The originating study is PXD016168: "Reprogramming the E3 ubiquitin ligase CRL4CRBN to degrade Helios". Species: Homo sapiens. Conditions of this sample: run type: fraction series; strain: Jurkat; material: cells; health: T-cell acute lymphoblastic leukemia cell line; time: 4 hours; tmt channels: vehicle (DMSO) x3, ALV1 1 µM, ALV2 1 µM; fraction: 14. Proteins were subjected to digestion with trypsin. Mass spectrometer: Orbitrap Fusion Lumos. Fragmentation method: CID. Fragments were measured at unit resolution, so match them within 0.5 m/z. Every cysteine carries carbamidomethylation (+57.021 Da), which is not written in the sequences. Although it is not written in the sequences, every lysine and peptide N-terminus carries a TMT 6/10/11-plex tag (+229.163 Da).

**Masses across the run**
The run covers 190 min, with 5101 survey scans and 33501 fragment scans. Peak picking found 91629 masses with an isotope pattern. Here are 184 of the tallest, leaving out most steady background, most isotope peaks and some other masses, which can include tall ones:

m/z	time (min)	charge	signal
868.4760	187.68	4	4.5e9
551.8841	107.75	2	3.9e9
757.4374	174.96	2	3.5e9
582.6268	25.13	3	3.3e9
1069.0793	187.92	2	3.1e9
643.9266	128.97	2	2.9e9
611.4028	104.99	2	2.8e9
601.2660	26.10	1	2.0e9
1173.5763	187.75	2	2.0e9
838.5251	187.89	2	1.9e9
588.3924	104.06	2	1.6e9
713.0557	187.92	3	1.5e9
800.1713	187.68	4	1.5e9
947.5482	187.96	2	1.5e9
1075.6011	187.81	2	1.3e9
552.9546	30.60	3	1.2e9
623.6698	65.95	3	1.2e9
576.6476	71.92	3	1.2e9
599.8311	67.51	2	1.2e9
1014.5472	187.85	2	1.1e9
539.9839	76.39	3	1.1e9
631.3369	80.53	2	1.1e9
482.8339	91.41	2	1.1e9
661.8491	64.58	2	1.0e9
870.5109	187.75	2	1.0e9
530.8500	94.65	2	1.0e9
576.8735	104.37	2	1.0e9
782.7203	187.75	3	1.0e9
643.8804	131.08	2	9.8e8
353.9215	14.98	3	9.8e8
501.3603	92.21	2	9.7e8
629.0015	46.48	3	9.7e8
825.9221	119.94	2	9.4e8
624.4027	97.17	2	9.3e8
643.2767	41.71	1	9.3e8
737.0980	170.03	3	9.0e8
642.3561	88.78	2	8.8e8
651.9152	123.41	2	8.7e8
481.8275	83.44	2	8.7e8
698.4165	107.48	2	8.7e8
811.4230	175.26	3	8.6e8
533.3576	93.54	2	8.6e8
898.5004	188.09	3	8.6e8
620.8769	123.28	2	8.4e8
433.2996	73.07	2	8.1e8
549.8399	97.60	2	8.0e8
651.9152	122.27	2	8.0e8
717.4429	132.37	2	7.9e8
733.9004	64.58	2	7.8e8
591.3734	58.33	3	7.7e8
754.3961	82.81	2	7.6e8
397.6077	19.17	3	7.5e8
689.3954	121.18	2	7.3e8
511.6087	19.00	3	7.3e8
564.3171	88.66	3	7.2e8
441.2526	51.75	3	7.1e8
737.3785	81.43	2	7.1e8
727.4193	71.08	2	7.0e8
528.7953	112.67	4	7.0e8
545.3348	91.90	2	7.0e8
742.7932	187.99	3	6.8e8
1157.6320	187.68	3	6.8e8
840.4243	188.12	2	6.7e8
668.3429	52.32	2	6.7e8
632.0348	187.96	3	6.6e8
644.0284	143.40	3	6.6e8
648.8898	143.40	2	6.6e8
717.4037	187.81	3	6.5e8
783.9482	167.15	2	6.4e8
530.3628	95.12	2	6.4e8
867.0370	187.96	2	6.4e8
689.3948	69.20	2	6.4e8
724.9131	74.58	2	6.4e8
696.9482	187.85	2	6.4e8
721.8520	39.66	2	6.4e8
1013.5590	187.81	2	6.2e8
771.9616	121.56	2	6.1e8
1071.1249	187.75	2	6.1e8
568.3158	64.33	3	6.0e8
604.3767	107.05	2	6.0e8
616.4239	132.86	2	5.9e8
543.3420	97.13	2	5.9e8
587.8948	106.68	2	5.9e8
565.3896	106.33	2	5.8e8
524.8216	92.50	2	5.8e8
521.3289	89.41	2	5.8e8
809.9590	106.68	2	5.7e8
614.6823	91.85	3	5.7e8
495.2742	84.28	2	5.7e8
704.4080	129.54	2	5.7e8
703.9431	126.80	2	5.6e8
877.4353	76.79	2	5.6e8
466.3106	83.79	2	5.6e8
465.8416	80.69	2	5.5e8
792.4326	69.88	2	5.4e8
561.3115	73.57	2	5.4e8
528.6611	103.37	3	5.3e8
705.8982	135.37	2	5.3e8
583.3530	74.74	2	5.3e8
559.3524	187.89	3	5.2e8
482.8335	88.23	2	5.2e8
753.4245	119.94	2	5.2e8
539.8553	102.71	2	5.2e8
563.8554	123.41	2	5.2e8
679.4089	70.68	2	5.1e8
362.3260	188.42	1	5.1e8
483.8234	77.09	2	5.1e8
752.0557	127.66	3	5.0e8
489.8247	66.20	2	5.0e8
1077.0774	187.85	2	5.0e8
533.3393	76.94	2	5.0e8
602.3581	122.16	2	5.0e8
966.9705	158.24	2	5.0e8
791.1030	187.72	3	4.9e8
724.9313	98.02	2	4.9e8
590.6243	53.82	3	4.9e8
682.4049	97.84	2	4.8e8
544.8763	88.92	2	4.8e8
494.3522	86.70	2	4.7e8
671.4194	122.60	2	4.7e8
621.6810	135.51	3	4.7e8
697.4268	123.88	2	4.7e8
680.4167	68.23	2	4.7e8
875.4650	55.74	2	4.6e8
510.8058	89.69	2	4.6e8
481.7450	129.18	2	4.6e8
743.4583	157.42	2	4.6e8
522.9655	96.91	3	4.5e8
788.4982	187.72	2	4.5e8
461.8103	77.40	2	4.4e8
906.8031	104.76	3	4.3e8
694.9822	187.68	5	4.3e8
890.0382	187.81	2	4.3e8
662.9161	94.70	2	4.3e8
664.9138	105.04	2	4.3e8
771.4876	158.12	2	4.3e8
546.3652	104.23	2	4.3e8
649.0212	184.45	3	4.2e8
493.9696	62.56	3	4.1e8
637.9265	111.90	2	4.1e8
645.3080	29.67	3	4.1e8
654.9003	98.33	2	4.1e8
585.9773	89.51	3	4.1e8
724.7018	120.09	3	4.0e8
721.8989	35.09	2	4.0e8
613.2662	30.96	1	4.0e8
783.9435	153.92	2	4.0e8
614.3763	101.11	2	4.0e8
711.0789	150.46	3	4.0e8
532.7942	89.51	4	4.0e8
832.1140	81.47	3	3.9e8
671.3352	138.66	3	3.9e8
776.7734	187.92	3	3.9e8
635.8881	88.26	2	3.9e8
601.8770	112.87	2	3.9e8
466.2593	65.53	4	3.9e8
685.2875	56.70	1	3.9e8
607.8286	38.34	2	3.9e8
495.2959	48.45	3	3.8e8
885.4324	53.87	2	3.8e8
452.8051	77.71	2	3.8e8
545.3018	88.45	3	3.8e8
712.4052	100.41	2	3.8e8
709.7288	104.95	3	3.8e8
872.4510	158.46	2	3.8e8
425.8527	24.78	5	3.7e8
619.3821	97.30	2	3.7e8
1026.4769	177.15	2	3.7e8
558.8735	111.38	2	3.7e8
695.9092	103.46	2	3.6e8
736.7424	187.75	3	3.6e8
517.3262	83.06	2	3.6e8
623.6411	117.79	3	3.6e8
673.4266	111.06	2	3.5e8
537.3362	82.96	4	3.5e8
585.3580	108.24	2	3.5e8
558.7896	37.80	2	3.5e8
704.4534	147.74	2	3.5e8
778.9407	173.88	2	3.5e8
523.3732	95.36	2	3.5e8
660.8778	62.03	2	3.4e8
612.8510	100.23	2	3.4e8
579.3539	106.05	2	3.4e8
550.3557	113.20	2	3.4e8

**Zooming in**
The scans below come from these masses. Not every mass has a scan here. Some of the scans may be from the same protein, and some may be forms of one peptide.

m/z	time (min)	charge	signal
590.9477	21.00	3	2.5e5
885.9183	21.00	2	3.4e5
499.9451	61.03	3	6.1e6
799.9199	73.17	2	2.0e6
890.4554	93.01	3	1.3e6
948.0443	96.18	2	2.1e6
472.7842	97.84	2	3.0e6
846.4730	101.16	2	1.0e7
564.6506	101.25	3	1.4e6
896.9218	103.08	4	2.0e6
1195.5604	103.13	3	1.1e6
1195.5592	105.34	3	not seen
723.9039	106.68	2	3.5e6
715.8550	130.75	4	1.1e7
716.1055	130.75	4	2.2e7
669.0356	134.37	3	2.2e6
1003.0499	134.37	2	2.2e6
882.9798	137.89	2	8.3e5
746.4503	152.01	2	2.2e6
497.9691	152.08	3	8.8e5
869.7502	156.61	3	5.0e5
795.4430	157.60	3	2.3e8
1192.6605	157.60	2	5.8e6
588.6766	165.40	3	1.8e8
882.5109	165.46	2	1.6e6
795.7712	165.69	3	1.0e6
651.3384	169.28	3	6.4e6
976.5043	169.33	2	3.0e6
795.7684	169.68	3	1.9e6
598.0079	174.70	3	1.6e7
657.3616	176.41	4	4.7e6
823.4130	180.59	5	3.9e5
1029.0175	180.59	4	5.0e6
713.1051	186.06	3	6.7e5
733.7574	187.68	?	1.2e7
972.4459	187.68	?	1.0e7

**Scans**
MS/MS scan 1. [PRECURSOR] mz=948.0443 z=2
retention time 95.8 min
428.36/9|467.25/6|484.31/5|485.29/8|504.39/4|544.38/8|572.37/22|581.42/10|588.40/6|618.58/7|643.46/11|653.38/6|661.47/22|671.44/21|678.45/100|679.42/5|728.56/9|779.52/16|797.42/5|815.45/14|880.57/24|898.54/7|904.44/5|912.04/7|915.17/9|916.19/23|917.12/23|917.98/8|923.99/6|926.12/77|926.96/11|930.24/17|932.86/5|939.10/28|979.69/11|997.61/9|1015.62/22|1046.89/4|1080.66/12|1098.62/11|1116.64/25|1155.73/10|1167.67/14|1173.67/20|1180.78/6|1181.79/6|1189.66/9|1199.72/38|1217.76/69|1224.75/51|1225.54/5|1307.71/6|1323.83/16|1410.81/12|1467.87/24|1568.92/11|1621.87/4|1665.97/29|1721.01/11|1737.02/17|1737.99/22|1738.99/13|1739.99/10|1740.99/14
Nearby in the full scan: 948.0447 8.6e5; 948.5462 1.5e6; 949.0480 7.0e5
Putative peptide: PTGSVGSTVTTPPPLVR
Assignment confidence: 99%
Source protein: Transcriptional repressor p66-alpha (GATAD2A, Q86YP4)
Identified fragments:
484.31: y4
581.42: y5
678.45: y6
779.52: y7
880.57: y8
979.69: y9
1080.66: y10
1167.67: y11
1224.75: y12
1323.83: y13
1410.81: y14
1467.87: y15
1568.92: y16
428.36: b2
485.29: b3
572.37: b4
671.44: b5
728.56: b6
815.45: b7
1015.62: b9
1116.64: b10
1217.76: b11
1621.87: b15
1721.01: b16
661.47: y6-NH3
653.38: b5-H2O
797.42: b7-H2O
898.54: b8-H2O
997.61: b9-H2O
1098.62: b10-H2O
1199.72: b11-H2O
544.38: a4
643.46: a5
1189.66: a11
939.10: precursor-H2O 2+
679.42: y6 iso1

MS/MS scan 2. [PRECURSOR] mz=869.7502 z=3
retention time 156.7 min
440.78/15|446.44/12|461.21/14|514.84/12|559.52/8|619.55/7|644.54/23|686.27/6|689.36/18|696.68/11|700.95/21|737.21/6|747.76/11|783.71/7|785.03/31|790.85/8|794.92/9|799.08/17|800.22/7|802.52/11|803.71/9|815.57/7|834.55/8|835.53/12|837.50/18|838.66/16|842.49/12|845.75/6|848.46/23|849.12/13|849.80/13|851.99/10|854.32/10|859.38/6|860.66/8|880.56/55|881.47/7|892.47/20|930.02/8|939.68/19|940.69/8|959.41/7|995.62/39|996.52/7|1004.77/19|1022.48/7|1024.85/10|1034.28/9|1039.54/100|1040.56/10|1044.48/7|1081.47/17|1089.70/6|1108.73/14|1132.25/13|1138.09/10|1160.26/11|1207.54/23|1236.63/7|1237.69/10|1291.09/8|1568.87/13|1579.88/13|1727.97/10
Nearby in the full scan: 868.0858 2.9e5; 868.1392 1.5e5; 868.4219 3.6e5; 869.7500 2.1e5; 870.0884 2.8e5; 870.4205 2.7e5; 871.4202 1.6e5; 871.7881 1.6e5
Putative peptide: DNSCEGFPAYELDPSHLLASR
Assignment confidence: 99%
Source protein: Guanine nucleotide exchange protein SMCR8 (SMCR8, Q8TEV9)
Identified fragments:
446.44: y4
559.52: y5
783.71: y7
880.56: y8
440.78: y8 2+
995.62: y9
1108.73: y10
1237.69: y11
619.55: y11 2+
700.95: y12 2+
1568.87: y14
785.03: y14 2+
1132.25: y20 2+
835.53: b5
892.47: b6
1039.54: b7
1207.54: b9
1727.97: b13
1024.85: b16 2+
1081.47: b17 2+
1138.09: b18 2+
689.36: b4-NH3
881.47: y8 iso1
996.52: y9 iso1
1040.56: b7 iso1

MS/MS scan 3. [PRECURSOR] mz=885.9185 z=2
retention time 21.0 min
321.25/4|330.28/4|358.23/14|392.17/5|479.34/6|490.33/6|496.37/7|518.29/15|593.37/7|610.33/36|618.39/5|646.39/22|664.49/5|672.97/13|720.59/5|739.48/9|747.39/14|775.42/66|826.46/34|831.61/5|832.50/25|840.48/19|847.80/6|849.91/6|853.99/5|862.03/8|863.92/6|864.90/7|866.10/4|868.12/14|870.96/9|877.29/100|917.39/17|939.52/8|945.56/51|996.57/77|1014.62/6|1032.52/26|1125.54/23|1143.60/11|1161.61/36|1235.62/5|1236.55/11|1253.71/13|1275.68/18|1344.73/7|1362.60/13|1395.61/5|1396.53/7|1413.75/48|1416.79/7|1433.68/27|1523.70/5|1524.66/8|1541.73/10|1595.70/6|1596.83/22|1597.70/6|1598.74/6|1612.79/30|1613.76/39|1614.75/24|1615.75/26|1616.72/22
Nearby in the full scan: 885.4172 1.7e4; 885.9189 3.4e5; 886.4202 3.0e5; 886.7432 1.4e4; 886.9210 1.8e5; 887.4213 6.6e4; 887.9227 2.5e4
Putative peptide: QCQEGLSENSAYR
Assignment confidence: 99%
Source protein: YY1-associated protein 1 (YY1AP1, Q9H869)
Identified fragments:
496.37: y4
610.33: y5
739.48: y6
826.46: y7
939.52: y8
996.57: y9
1125.54: y10
1253.71: y11
1413.75: y12
358.23: b1
518.29: b2
646.39: b3
775.42: b4
832.50: b5
945.56: b6
1032.52: b7
1161.61: b8
1275.68: b9
1362.60: b10
1433.68: b11
1596.83: b12
321.25: y2-NH3
392.17: y3-NH3
479.34: y4-NH3
593.37: y5-NH3
1235.62: y11-H2O
1236.55: y11-NH3
1395.61: y12-H2O
1014.62: b7-H2O
1143.60: b8-H2O
1344.73: b10-H2O
1416.79: b11-NH3
330.28: a1
490.33: a2
618.39: a3
747.39: a4
877.29: precursor-H2O 2+
1597.70: b12 iso1

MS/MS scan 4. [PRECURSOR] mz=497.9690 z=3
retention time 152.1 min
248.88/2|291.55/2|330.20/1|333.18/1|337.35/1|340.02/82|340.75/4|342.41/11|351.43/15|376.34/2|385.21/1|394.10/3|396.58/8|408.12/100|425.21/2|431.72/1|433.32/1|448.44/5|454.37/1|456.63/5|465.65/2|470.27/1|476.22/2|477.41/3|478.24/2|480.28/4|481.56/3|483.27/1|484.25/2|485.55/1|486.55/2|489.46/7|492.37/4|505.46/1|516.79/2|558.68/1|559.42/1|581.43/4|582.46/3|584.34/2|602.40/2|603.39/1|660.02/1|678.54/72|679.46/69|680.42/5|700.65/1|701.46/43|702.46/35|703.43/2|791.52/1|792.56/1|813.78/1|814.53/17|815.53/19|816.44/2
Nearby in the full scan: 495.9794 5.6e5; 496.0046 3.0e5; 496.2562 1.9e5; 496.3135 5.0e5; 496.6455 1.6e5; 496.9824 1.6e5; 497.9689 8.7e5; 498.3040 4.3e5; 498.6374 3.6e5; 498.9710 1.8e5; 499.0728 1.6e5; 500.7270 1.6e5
Putative peptide: MPGSVIPPPLVR
Assignment confidence: 99%
Source protein: Transcriptional repressor p66-alpha (GATAD2A, Q86YP4)
Identified fragments:
581.43: y5
678.54: y6
340.02: y6 2+
396.58: y7 2+
489.46: y9 2+
602.40: b4
701.46: b5
351.43: b5 2+
814.53: b6
408.12: b6 2+
342.41: b5-H2O 2+
603.39: b4 iso1

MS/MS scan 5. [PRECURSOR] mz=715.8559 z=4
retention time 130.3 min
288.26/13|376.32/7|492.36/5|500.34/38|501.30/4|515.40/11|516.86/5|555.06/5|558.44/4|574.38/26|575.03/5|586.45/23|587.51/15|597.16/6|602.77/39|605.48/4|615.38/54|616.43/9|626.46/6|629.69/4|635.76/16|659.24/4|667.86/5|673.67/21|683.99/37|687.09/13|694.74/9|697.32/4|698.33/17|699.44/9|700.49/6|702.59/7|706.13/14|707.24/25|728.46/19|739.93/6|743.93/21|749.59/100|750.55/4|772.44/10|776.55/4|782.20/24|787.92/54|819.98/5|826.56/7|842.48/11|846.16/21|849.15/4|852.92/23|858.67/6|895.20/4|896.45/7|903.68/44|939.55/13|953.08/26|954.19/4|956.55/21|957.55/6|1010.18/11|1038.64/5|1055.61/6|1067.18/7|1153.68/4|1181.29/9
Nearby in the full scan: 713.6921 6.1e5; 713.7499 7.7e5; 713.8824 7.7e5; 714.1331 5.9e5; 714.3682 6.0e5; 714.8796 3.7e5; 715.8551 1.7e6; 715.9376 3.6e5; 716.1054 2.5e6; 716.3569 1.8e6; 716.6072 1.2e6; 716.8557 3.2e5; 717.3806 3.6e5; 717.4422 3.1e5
Putative peptide: HVSHVGWDPQNGFDVNNLDPDLR
Assignment confidence: 99%
Source protein: Actin nucleation-promoting factor WAS (WAS, P42768)
Identified fragments:
288.26: y2
500.34: y4
615.38: y5
728.46: y6
842.48: y7
956.55: y8
1055.61: y9
516.86: b7 2+
574.38: b8 2+
687.09: b10 2+
743.93: b11 2+
772.44: b12 2+
515.40: b12 3+
846.16: b13 2+
903.68: b14 2+
602.77: b14 3+
953.08: b15 2+
635.76: b15 3+
1010.18: b16 2+
673.67: b16 3+
1067.18: b17 2+
749.59: b18 3+
1181.29: b19 2+
787.92: b19 3+
939.55: y8-NH3
1038.64: y9-NH3
1153.68: y10-NH3
501.30: y4 iso1
616.43: y5 iso1
957.55: y8 iso1

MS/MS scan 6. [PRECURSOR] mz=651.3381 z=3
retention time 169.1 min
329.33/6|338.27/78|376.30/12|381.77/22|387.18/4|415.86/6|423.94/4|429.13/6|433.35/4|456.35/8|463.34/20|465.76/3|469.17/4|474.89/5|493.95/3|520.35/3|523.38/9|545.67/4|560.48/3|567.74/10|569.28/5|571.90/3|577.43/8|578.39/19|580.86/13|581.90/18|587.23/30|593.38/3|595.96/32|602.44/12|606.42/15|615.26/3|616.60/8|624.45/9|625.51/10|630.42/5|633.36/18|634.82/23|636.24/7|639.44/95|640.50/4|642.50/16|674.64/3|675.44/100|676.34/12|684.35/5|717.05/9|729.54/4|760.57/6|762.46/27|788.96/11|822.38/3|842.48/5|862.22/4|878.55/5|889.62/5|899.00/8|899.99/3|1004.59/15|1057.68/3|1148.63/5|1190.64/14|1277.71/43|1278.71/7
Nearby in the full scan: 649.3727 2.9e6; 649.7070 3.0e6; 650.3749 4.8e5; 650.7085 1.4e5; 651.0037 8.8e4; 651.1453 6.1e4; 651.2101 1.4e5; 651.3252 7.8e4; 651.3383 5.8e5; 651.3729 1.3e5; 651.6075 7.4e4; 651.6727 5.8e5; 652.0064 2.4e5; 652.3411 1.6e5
Putative peptide: IIWSCDWSPDSK
Assignment confidence: 99%
Source protein: Elongator complex protein 2 (ELP2, Q6IA86)
Identified fragments:
376.30: y1
463.34: y2
578.39: y3
675.44: y4
338.27: y4 2+
762.46: y5
381.77: y5 2+
474.89: y6 2+
456.35: b2
642.50: b3
729.54: b4
889.62: b5
1004.59: b6
1190.64: b7
595.96: b7 2+
1277.71: b8
639.44: b8 2+
788.96: b11 2+
465.76: y6-H2O 2+
523.38: y7-H2O 2+
624.45: b3-H2O
493.95: b6-H2O 2+
587.23: b7-H2O 2+
630.42: b8-H2O 2+
676.34: y4 iso1
1278.71: b8 iso1

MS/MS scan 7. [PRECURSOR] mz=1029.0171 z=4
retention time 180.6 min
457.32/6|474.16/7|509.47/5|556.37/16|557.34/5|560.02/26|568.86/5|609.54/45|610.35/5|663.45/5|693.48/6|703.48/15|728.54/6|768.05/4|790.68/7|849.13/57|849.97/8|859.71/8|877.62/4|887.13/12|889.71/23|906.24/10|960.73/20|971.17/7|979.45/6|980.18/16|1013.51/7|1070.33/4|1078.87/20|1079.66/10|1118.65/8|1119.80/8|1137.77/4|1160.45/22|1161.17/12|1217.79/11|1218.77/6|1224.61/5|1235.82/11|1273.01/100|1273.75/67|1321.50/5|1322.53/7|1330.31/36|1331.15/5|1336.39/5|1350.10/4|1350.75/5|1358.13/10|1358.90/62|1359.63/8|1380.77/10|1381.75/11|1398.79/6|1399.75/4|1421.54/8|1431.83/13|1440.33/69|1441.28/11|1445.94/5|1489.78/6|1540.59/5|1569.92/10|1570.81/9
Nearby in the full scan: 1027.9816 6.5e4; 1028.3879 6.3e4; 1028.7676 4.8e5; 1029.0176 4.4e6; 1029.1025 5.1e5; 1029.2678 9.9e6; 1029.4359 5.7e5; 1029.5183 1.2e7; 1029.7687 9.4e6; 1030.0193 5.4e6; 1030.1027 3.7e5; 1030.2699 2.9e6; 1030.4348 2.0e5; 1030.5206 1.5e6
Putative peptide: NLVFSSSATVYGNPQYLPLDEAHPTGGCTNPYGK
Assignment confidence: 90%
Source protein: UDP-glucose 4-epimerase (GALE, Q14376)
Identified fragments:
693.48: y4
1380.77: y11
1078.87: y18 2+
1160.45: y19 2+
1273.01: y21 2+
849.13: y21 3+
887.13: y22 3+
1137.77: y30 3+
457.32: b2
556.37: b3
703.48: b4
877.62: b6
1235.82: b10
1398.79: b11
1569.92: b13
1118.65: b9-H2O
1217.79: b10-H2O
1381.75: b11-NH3
859.71: y14 2+ or b6-H2O
1358.13: y23 2+ or b23-H2O 2+
557.34: b3 iso1
1399.75: b11 iso1
1570.81: b13 iso1

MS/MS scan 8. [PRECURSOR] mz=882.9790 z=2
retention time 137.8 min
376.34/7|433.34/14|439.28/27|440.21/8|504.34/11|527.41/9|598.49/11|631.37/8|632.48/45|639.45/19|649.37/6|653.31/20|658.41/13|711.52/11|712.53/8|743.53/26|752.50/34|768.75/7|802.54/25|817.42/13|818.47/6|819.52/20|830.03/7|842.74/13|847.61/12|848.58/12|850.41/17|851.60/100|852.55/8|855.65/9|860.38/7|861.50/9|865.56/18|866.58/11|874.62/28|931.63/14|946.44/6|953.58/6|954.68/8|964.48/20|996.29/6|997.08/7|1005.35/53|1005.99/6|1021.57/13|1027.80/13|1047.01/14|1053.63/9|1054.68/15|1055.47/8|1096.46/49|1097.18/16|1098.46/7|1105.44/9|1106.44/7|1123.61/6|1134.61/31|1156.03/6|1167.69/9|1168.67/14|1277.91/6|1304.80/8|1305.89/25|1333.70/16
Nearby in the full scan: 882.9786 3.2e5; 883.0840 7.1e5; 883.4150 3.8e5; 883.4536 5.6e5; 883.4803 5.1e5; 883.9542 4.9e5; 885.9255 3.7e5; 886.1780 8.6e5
Putative peptide: LAIALGDAVNHPTPM[+15.9949]
Assignment confidence: 98%
Source protein: Cytokine-like nuclear factor N-PAC (GLYR1, Q49A26)
Identified fragments:
1054.68: y10
527.41: b3
598.49: b4
711.52: b5
768.75: b6
954.68: b8
1053.63: b9
1304.80: b11
1333.70: y13-H2O
865.56: b7-H2O
1167.69: b10 or y11
866.58: b7-H2O iso1

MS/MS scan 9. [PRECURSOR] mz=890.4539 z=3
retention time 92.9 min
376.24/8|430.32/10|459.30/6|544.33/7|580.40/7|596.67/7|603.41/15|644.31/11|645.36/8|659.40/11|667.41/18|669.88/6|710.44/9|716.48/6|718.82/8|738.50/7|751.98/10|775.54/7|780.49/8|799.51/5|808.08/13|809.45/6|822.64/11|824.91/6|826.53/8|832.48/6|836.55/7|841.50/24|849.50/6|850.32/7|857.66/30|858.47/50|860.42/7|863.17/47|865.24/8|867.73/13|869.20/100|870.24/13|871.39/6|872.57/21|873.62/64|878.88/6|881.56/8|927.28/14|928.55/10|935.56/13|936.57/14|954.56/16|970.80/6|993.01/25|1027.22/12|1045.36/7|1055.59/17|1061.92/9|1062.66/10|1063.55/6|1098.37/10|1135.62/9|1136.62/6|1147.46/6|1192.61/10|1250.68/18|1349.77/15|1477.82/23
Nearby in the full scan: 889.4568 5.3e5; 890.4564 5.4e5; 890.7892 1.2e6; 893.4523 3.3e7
Putative peptide: AQDDYISLDVQHTSSISGM[+15.9949]K
Assignment confidence: 99%
Source protein: Intron Large complex component GCFC2 (GCFC2, P16383)
Identified fragments:
376.24: y1
580.40: y3
667.41: y4
780.49: y5
954.56: y7
1055.59: y8
1192.61: y9
710.44: y11 2+
544.33: b3
659.40: b4
935.56: b6
1135.62: b8
1250.68: b9
1349.77: b10
1477.82: b11
808.08: b12 2+
858.47: b13 2+
993.01: b16-H2O 2+
867.73: y6 or y14 2+
936.57: y7-H2O or b15-H2O 2+
1136.62: b8 iso1

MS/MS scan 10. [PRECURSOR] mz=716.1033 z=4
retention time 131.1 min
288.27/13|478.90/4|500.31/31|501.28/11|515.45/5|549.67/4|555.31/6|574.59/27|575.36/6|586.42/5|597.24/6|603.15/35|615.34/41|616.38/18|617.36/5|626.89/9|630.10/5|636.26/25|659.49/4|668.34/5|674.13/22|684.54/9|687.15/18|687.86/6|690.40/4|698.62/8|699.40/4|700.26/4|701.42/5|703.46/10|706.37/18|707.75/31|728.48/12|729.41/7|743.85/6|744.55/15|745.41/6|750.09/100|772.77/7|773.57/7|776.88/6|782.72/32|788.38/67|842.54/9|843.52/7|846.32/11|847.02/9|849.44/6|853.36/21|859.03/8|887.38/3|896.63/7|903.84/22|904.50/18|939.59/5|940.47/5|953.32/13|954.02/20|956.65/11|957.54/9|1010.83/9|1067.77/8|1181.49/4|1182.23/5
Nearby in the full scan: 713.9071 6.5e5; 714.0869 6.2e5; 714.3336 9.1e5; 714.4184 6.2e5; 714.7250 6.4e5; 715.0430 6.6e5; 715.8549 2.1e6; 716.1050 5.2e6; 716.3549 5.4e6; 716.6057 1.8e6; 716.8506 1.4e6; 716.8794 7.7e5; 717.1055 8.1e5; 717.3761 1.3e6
Compared with scan 5, the neutral mass is about 0.99 Da heavier. The peaks in common include scan 5's b18 3+, b19 3+, y2, y4, y5, y6, y7 and y8.
Putative peptide: HVSHVGWDPQN[+0.9840]GFDVNNLDPDLR
Assignment confidence: 90%
Source protein: Actin nucleation-promoting factor WAS (WAS, P42768)
Identified fragments:
288.27: y2
500.31: y4
615.34: y5
728.48: y6
842.54: y7
956.65: y8
478.90: y8 2+
659.49: y11 2+
687.86: y12 2+
690.40: b4
574.59: b8 2+
687.15: b10 2+
744.55: b11 2+
903.84: b14 2+
603.15: b14 3+
953.32: b15 2+
636.26: b15 3+
1010.83: b16 2+
674.13: b16 3+
1067.77: b17 2+
750.09: b18 3+
788.38: b19 3+
859.03: b21 3+
939.59: y8-NH3
846.32: b13 2+ or b6
501.28: y4 iso1
616.38: y5 iso1
729.41: y6 iso1

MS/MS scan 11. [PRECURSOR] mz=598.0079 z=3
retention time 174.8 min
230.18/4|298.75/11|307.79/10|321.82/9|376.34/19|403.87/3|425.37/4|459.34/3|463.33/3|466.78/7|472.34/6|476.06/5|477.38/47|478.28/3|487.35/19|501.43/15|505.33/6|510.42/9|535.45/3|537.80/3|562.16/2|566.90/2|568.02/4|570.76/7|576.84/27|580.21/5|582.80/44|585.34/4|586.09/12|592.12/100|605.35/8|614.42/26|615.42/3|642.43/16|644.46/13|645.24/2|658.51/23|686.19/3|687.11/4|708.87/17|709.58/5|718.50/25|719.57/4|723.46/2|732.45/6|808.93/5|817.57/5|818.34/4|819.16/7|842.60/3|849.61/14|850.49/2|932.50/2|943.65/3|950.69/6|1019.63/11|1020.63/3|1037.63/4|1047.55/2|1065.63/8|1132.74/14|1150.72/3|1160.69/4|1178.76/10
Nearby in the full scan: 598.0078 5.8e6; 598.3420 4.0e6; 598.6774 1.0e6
Putative peptide: VFELMTS[+27.9949]LHTK
Assignment confidence: 70%
Other candidates: VFELMTSLHT[+27.9949]K, probability 15%; another sequence or form, probability 15%
Source protein: Proteasome activator complex subunit 1 (PSME1, Q06323)
Identified fragments, taking the likeliest candidate:
376.34: y1
477.38: y2
614.42: y3
307.79: y3 2+
842.60: y5
943.65: y6
472.34: y6 2+
537.80: y7 2+
732.45: y10 2+
605.35: b3
718.50: b4
849.61: b5
425.37: b5 2+
950.69: b6
1065.63: b7
1178.76: b8
658.51: b9 2+
708.87: b10 2+
466.78: b6-H2O 2+
1047.55: b7-H2O
1160.69: b8-H2O
592.12: precursor-H2O 3+
478.28: y2 iso1
615.42: y3 iso1
719.57: b4 iso1
850.49: b5 iso1

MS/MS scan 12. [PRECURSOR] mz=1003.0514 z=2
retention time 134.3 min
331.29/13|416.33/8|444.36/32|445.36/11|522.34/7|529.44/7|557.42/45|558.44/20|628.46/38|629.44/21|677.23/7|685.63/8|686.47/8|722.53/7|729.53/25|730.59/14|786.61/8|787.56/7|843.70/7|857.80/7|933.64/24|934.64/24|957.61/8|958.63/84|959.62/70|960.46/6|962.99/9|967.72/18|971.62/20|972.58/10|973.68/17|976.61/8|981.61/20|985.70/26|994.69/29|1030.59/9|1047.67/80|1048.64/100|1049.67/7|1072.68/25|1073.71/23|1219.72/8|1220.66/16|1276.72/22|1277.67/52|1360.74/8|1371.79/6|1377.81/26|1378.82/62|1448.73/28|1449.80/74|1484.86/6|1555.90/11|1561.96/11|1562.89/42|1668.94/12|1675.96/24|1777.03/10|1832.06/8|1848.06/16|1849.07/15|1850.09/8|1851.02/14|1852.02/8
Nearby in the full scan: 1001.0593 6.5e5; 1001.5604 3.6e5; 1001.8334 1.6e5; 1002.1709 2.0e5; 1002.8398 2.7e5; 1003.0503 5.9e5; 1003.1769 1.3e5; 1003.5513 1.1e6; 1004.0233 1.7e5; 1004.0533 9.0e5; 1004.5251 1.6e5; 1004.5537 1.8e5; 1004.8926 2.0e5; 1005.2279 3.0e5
Putative peptide: TLLATGGDNPNSLAIYR
Assignment confidence: 99%
Source protein: DDB1- and CUL4-associated factor 12 (DCAF12, Q5T6F0)
Identified fragments:
522.34: y4
722.53: y6
933.64: y8
1047.67: y9
1219.72: y11
1276.72: y12
1377.81: y13
1448.73: y14
1561.96: y15
331.29: b1
444.36: b2
557.42: b3
628.46: b4
729.53: b5
786.61: b6
843.70: b7
958.63: b8
1072.68: b9
1030.59: y9-NH3
1360.74: y13-NH3
416.33: a2
529.44: a3
445.36: b2 iso1
558.44: b3 iso1
629.44: b4 iso1
730.59: b5 iso1

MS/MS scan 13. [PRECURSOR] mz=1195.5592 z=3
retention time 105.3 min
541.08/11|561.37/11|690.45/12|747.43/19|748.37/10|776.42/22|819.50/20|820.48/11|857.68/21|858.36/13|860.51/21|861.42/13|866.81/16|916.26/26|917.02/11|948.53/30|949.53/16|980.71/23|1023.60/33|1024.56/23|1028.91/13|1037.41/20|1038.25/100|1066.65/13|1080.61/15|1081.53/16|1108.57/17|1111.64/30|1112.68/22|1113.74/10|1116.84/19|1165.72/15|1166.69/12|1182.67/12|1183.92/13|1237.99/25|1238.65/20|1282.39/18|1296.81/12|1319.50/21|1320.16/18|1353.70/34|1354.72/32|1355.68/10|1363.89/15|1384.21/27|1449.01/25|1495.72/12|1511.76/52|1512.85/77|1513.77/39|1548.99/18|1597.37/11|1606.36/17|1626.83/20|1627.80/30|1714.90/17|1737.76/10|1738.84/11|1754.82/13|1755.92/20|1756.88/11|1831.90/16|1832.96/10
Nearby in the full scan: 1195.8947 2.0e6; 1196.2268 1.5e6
Putative peptide: YCGHLYGLGSGSSYVQN[+0.9840]GTGNAYEEEANK
Assignment confidence: 80%
Other candidates: another sequence or form, probability 20%
Source protein: CCR4-NOT transcription complex subunit 7 (CNOT7, Q9UIV1), if the peptide is right
Identified fragments:
561.37: y3
690.45: y4
819.50: y5
948.53: y6
1111.64: y7
1182.67: y8
1296.81: y9
1353.70: y10
1511.76: y12
1626.83: y13
1754.82: y14
747.43: b4
860.51: b5
1023.60: b6
1080.61: b7
541.08: b7 2+
866.81: b14 2+
916.26: b15 2+
1037.41: b17 2+
1116.84: b19 2+
1319.50: b23 2+
1512.85: b26 2+
857.68: b14-H2O 2+
748.37: b4 iso1
820.48: y5 iso1
861.42: b5 iso1
949.53: y6 iso1
1024.56: b6 iso1
1112.68: y7 iso1
1354.72: y10 iso1

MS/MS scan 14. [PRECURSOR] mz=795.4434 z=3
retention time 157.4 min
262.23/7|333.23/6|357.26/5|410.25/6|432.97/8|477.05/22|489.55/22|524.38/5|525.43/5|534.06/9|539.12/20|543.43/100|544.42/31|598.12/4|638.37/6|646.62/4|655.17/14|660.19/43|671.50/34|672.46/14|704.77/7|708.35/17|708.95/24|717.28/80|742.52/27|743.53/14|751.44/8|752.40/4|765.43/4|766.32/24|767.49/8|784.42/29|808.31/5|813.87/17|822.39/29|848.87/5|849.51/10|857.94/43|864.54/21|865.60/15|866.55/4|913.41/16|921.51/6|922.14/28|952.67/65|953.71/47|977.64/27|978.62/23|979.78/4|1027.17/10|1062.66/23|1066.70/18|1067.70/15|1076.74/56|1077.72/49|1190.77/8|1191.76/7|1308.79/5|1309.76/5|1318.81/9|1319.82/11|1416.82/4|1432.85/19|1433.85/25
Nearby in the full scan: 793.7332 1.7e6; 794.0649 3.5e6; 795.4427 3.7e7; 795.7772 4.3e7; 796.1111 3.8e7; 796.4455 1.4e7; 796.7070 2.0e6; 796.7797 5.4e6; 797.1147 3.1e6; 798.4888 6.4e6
Putative peptide: TYQELLVNQNPIAQPLASR
Assignment confidence: 99%
Source protein: H/ACA ribonucleoprotein complex subunit 2 (NHP2, Q9NX24)
Identified fragments:
262.23: y2
333.23: y3
543.43: y5
671.50: y6
742.52: y7
952.67: y9
477.05: y9 2+
1066.70: y10
534.06: y10 2+
598.12: y11 2+
1308.79: y12
655.17: y12 2+
704.77: y13 2+
751.44: b4
864.54: b5
432.97: b5 2+
977.64: b6
489.55: b6 2+
1076.74: b7
539.12: b7 2+
1190.77: b8
1318.81: b9
660.19: b9 2+
1432.85: b10
717.28: b10 2+
765.43: b11 2+
822.39: b12 2+
857.94: b13 2+
921.51: b14 2+
544.42: y5 iso1
672.46: y6 iso1
743.53: y7 iso1
752.40: b4 iso1
953.71: y9 iso1
1067.70: y10 iso1
1191.76: b8 iso1

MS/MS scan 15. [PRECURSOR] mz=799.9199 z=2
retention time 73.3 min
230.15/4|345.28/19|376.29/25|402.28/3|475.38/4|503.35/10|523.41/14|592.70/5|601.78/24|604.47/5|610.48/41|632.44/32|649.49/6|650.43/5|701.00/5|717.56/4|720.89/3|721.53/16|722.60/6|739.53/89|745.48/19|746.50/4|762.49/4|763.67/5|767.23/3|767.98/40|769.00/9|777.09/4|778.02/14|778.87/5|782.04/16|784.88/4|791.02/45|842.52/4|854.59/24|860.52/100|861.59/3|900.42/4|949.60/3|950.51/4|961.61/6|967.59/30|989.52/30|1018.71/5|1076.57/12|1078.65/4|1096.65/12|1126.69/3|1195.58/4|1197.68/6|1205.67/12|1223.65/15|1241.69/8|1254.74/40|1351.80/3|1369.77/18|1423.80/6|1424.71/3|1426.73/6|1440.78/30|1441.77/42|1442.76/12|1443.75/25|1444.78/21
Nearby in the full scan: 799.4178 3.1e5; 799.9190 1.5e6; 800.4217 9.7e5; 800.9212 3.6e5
Putative peptide: DGTELDESFK
Assignment confidence: 99%
Source protein: Ataxin-7 (ATXN7, O15265)
Identified fragments:
376.29: y1
523.41: y2
610.48: y3
739.53: y4
854.59: y5
967.59: y6
1096.65: y7
1197.68: y8
1254.74: y9
345.28: b1
402.28: b2
503.35: b3
632.44: b4
745.48: b5
860.52: b6
989.52: b7
1076.57: b8
1223.65: b9
721.53: y4-H2O
949.60: y6-H2O
950.51: y6-NH3
1078.65: y7-H2O
842.52: b6-H2O
1205.67: b9-H2O
475.38: a3
604.47: a4
717.56: a5
961.61: a7
1195.58: a9
791.02: precursor-H2O 2+
722.60: y4-H2O iso1
746.50: b5 iso1
861.59: b6 iso1

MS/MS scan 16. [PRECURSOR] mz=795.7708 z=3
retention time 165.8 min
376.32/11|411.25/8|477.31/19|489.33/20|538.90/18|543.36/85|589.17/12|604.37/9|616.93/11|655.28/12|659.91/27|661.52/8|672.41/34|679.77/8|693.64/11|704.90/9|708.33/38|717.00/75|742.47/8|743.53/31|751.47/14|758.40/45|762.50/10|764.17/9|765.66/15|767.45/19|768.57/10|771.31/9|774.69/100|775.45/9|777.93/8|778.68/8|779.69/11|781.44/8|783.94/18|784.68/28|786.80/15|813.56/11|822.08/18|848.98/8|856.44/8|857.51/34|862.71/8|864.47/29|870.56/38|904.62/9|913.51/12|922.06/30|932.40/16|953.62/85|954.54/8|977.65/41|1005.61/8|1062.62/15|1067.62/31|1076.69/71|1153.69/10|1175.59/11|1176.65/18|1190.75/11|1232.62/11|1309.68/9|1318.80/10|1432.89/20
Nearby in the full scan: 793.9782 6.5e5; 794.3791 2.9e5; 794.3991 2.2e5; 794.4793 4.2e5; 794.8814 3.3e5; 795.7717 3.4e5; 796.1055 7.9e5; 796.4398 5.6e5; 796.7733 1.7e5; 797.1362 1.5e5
Relative to scan 14, this peptide measures about 0.98 Da heavier. The peaks in common include scan 14's b10, b10 2+, b11 2+, b12 2+, b13 2+, y5, y9 2+ and y13 2+.
Putative peptide: TYQELLVNQNPIAQ[+0.9840]PLASR
Assignment confidence: 99%
Source protein: H/ACA ribonucleoprotein complex subunit 2 (NHP2, Q9NX24)
Identified fragments:
543.36: y5
672.41: y6
743.53: y7
856.44: y8
953.62: y9
477.31: y9 2+
1067.62: y10
1309.68: y12
704.90: y13 2+
751.47: b4
864.47: b5
977.65: b6
1076.69: b7
1190.75: b8
1318.80: b9
659.91: b9 2+
1432.89: b10
717.00: b10 2+
765.66: b11 2+
822.08: b12 2+
857.51: b13 2+
922.06: b14 2+
1062.62: b17 2+
604.37: b3-H2O
954.54: y9 iso1

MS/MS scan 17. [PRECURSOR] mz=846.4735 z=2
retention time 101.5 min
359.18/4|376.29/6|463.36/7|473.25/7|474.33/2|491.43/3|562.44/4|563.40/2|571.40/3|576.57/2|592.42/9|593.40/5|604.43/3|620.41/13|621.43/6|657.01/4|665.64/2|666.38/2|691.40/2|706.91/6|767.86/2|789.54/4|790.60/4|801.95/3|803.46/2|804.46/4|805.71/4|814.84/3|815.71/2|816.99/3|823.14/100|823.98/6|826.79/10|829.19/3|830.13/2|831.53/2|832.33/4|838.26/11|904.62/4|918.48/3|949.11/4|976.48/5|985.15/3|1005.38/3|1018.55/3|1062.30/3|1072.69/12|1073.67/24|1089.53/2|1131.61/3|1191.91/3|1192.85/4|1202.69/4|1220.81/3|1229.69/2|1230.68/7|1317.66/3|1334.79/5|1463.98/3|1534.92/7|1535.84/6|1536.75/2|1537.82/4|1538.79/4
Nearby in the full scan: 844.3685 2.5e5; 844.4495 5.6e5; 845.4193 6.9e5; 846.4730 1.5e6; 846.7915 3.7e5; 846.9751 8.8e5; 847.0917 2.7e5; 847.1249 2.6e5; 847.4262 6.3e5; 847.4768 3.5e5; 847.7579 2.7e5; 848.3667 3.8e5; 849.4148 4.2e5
Putative peptide: ENFPGENIVSK
Assignment confidence: 99%
Source protein: Histidine protein methyltransferase 1 homolog (METTL18, O95568)
Identified fragments:
376.29: y1
463.36: y2
562.44: y3
789.54: y5
1072.69: y8
359.18: b1
473.25: b2
620.41: b3
1229.69: b9
1202.69: y9-NH3
592.42: a3
474.33: b2 iso1
621.43: b3 iso1

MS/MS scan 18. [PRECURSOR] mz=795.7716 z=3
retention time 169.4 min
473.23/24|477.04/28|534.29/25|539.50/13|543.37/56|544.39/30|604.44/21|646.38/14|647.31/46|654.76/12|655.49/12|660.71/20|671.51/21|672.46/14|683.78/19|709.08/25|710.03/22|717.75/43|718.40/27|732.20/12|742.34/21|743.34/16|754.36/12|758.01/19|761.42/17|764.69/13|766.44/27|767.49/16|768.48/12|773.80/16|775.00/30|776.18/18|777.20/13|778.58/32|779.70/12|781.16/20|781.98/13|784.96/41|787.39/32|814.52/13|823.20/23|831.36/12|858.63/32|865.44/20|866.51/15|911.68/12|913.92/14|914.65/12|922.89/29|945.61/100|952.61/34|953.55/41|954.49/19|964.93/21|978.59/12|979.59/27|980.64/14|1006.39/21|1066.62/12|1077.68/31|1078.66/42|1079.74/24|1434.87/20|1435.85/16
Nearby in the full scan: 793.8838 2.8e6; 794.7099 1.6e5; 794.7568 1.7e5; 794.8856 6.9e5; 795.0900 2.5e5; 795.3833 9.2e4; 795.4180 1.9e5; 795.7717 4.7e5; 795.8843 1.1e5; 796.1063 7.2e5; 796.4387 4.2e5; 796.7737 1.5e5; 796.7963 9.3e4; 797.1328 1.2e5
Relative to scan 14, the neutral mass is about 0.98 Da heavier. Recurring here: scan 14's y5, y6, y7, y9, y9 2+, y10, y10 2+ and y12 2+.
Putative peptide: TYQ[+0.9840]ELLVNQNPIAQPLASR
Assignment confidence: 70%
Other candidates: another sequence or form, probability 30%
Source protein: H/ACA ribonucleoprotein complex subunit 2 (NHP2, Q9NX24), if the peptide is right
Identified fragments:
543.37: y5
671.51: y6
742.34: y7
952.61: y9
477.04: y9 2+
1066.62: y10
534.29: y10 2+
654.76: y12 2+
761.42: y14 2+
865.44: b5
978.59: b6
1077.68: b7
660.71: b9 2+
717.75: b10 2+

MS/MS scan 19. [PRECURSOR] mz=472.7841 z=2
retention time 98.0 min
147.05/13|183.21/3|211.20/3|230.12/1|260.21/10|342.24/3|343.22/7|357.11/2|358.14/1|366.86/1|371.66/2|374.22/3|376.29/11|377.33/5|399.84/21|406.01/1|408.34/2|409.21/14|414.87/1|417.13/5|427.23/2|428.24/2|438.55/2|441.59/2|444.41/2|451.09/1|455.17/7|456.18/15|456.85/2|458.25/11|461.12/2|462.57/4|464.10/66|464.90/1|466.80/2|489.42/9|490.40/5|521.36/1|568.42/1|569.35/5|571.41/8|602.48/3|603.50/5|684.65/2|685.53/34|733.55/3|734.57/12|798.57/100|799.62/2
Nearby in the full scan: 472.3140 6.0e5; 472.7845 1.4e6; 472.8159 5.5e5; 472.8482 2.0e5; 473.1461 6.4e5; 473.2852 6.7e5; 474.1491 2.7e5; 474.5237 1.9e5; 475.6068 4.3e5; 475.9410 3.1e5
Putative peptide: unassigned

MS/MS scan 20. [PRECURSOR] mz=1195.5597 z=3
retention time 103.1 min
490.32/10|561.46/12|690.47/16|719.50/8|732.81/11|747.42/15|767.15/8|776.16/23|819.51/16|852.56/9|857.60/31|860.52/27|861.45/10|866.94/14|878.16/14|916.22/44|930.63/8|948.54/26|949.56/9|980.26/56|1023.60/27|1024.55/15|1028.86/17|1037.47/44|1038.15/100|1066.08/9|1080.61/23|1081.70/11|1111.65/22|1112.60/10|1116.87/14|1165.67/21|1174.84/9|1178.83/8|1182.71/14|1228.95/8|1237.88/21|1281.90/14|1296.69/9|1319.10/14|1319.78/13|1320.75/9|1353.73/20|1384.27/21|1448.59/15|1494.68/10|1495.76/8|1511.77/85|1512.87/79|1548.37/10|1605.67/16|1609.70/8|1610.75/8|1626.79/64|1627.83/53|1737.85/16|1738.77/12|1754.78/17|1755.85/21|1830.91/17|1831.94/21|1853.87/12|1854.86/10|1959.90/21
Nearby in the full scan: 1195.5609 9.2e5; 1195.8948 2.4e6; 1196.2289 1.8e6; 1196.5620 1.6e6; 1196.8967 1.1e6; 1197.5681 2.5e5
Putative peptide: YCGHLYGLGSGSSYVQN[+0.9840]GTGNAYEEEANK
Assignment confidence: 95%
Source protein: CCR4-NOT transcription complex subunit 7 (CNOT7, Q9UIV1)
Identified fragments:
490.32: y2
561.46: y3
690.47: y4
819.51: y5
948.54: y6
1111.65: y7
1182.71: y8
1296.69: y9
1353.73: y10
1511.77: y12
1626.79: y13
1754.78: y14
878.16: y14 2+
1853.87: y15
1281.90: y23 2+
747.42: b4
860.52: b5
1023.60: b6
1080.61: b7
1830.91: b15
916.22: b15 2+
980.26: b16 2+
1037.47: b17 2+
1066.08: b18 2+
1116.87: b19 2+
1237.88: b22 2+
1319.10: b23 2+
1448.59: b25 2+
1548.37: b27 2+
1605.67: b28 2+
930.63: y6-H2O
1494.68: y12-NH3
1609.70: y13-NH3
1737.85: y14-NH3
857.60: b14-H2O 2+
719.50: a4
1165.67: a8 or y8-NH3
861.45: b5 iso1
949.56: y6 iso1
1024.55: b6 iso1
1081.70: b7 iso1
1112.60: y7 iso1
1495.76: y12-NH3 iso1
1610.75: y13-NH3 iso1
1627.83: y13 iso1
1738.77: y14-NH3 iso1
1755.85: y14 iso1
1831.94: b15 iso1
1854.86: y15 iso1

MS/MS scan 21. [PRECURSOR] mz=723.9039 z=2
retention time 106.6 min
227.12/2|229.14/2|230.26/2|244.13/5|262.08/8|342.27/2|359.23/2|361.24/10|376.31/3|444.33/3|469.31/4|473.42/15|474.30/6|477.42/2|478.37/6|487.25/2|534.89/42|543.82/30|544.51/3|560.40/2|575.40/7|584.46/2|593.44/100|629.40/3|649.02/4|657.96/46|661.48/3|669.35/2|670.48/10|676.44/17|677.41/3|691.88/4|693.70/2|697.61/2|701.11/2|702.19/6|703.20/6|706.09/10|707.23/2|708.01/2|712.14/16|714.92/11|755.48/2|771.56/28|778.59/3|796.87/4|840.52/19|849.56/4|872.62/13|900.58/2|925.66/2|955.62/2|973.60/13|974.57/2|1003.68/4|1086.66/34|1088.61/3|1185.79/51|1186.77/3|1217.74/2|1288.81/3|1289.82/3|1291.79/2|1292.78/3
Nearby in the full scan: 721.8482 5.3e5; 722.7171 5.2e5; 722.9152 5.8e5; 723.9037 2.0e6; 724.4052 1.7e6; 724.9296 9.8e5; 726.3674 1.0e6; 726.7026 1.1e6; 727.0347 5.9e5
Putative peptide: AGVNTVTTLVEN
Assignment confidence: 90%
Source protein: Large ribosomal subunit protein eL8 (RPL7A, P62424)
Identified fragments:
262.08: y2
361.24: y3
474.30: y4
575.40: y5
676.44: y6
771.56: b6
872.62: b7
973.60: b8
1086.66: b9
1185.79: b10
244.13: y2-H2O
955.62: b8-H2O
714.92: precursor-H2O 2+
677.41: y6 iso1
974.57: b8 iso1
1186.77: b10 iso1

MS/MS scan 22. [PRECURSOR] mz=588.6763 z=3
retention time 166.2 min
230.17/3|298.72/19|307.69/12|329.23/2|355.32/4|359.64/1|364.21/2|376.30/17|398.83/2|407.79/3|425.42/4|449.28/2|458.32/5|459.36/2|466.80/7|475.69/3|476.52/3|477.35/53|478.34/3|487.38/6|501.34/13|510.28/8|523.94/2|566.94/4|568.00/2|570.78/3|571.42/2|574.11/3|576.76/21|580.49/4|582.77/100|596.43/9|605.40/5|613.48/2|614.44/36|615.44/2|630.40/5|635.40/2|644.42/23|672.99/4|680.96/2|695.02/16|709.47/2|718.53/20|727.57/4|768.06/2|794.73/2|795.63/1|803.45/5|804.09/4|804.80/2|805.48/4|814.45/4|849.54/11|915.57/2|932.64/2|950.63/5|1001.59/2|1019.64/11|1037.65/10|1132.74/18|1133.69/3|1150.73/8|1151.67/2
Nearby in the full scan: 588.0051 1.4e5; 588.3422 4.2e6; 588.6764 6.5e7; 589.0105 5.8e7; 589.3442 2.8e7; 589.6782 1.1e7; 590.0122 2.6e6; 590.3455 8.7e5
Putative peptide: VFELMTSLHTK
Assignment confidence: 99%
Source protein: Proteasome activator complex subunit 1 (PSME1, Q06323)
Identified fragments:
376.30: y1
477.35: y2
614.44: y3
307.69: y3 2+
727.57: y4
814.45: y5
407.79: y5 2+
915.57: y6
580.49: y8 2+
605.40: b3
718.53: b4
849.54: b5
425.42: b5 2+
950.63: b6
1037.65: b7
1150.73: b8
644.42: b9 2+
695.02: b10 2+
596.43: y3-H2O
398.83: y5-H2O 2+
466.80: b6-H2O 2+
1019.64: b7-H2O
510.28: b7-H2O 2+
1132.74: b8-H2O
566.94: b8-H2O 2+
582.77: precursor-H2O 3+
478.34: y2 iso1
615.44: y3 iso1
1133.69: b8-H2O iso1
1151.67: b8 iso1

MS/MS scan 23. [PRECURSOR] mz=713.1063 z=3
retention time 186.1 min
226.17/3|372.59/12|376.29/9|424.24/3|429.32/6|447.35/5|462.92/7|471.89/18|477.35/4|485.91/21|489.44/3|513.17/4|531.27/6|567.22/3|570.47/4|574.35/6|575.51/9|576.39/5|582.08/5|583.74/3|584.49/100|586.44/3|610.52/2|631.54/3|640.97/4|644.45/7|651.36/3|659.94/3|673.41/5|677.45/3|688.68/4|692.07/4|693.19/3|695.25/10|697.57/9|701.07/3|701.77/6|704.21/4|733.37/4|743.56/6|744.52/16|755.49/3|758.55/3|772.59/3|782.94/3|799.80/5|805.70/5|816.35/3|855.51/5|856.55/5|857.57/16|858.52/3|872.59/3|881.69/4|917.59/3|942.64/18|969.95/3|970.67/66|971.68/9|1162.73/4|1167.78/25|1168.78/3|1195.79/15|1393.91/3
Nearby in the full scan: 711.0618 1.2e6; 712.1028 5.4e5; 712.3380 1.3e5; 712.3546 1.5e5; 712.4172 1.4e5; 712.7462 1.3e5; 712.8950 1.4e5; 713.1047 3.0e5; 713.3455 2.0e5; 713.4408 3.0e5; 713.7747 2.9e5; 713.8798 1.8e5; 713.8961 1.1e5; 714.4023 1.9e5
Putative peptide: TSLLVNIPQPTPASLK
Assignment confidence: 99%
Source protein: Transcriptional repressor p66-alpha (GATAD2A, Q86YP4)
Identified fragments:
376.29: y1
489.44: y2
744.52: y5
942.64: y7
471.89: y7 2+
1167.78: y9
584.49: y9 2+
640.97: y10 2+
531.27: b3
644.45: b4
743.56: b5
857.57: b6
970.67: b7
485.91: b7 2+
1195.79: b9
1393.91: b11
697.57: b11 2+
881.69: b15 2+
575.51: y9-H2O 2+
772.59: b13-H2O 2+
872.59: b15-H2O 2+
372.59: y5 2+ or b5 2+
858.52: b6 iso1
971.68: b7 iso1
1168.78: y9 iso1

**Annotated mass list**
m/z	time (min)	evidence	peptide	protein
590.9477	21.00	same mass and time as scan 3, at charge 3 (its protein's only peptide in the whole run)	QCQEGLSENSAYR	YY1AP1 (rests on one peptide)
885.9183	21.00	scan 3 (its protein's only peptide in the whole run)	QCQEGLSENSAYR	YY1AP1 (rests on one peptide)
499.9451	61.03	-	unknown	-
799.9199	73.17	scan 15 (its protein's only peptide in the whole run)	DGTELDESFK	ATXN7 (rests on one peptide)
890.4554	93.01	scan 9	AQDDYISLDVQHTSSISGM[+15.9949]K	GCFC2
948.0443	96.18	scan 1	PTGSVGSTVTTPPPLVR	GATAD2A
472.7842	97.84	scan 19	unknown	-
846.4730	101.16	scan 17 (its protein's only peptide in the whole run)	ENFPGENIVSK	METTL18 (rests on one peptide)
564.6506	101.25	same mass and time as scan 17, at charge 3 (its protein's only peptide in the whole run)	ENFPGENIVSK	METTL18 (rests on one peptide)
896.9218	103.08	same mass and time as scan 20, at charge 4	YCGHLYGLGSGSSYVQN[+0.9840]GTGNAYEEEANK	CNOT7
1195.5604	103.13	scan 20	YCGHLYGLGSGSSYVQN[+0.9840]GTGNAYEEEANK	CNOT7
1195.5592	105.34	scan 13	YCGHLYGLGSGSSYVQN[+0.9840]GTGNAYEEEANK (uncertain)	CNOT7, if the peptide is right
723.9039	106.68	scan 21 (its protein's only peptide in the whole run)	AGVNTVTTLVEN	RPL7A (rests on one peptide)
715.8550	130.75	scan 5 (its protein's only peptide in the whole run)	HVSHVGWDPQNGFDVNNLDPDLR	WAS (rests on one peptide)
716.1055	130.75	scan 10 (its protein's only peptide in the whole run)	HVSHVGWDPQN[+0.9840]GFDVNNLDPDLR	WAS (rests on one peptide)
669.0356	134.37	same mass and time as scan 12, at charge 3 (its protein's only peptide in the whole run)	TLLATGGDNPNSLAIYR	DCAF12 (rests on one peptide)
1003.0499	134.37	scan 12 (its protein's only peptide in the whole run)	TLLATGGDNPNSLAIYR	DCAF12 (rests on one peptide)
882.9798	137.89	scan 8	LAIALGDAVNHPTPM[+15.9949]	GLYR1
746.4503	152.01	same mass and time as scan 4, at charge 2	MPGSVIPPPLVR	GATAD2A
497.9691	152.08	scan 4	MPGSVIPPPLVR	GATAD2A
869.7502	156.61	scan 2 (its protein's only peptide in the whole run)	DNSCEGFPAYELDPSHLLASR	SMCR8 (rests on one peptide)
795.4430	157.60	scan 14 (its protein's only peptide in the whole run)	TYQELLVNQNPIAQPLASR	NHP2 (rests on one peptide)
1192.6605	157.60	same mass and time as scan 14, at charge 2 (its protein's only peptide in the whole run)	TYQELLVNQNPIAQPLASR	NHP2 (rests on one peptide)
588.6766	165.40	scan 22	VFELMTSLHTK	PSME1
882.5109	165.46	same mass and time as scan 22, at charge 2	VFELMTSLHTK	PSME1
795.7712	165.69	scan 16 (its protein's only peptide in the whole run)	TYQELLVNQNPIAQ[+0.9840]PLASR	NHP2 (rests on one peptide)
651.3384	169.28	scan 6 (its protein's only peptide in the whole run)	IIWSCDWSPDSK	ELP2 (rests on one peptide)
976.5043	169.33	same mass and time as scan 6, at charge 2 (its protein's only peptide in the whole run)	IIWSCDWSPDSK	ELP2 (rests on one peptide)
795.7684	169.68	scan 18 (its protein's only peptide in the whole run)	TYQ[+0.9840]ELLVNQNPIAQPLASR (uncertain)	NHP2, if the peptide is right (rests on one peptide)
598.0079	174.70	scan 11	VFELMTS[+27.9949]LHTK (site uncertain)	PSME1
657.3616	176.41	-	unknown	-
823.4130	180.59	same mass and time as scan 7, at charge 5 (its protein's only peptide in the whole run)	NLVFSSSATVYGNPQYLPLDEAHPTGGCTNPYGK	GALE (rests on one peptide)
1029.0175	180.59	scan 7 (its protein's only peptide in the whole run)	NLVFSSSATVYGNPQYLPLDEAHPTGGCTNPYGK	GALE (rests on one peptide)
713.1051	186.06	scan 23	TSLLVNIPQPTPASLK	GATAD2A
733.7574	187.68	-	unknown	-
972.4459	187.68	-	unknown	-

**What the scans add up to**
- Scans 1, 4 and 23: 3 peptides of Transcriptional repressor p66-alpha (GATAD2A, Q86YP4). These scans cover residues 179-195, 214-225 and 300-315 of its 633 residues.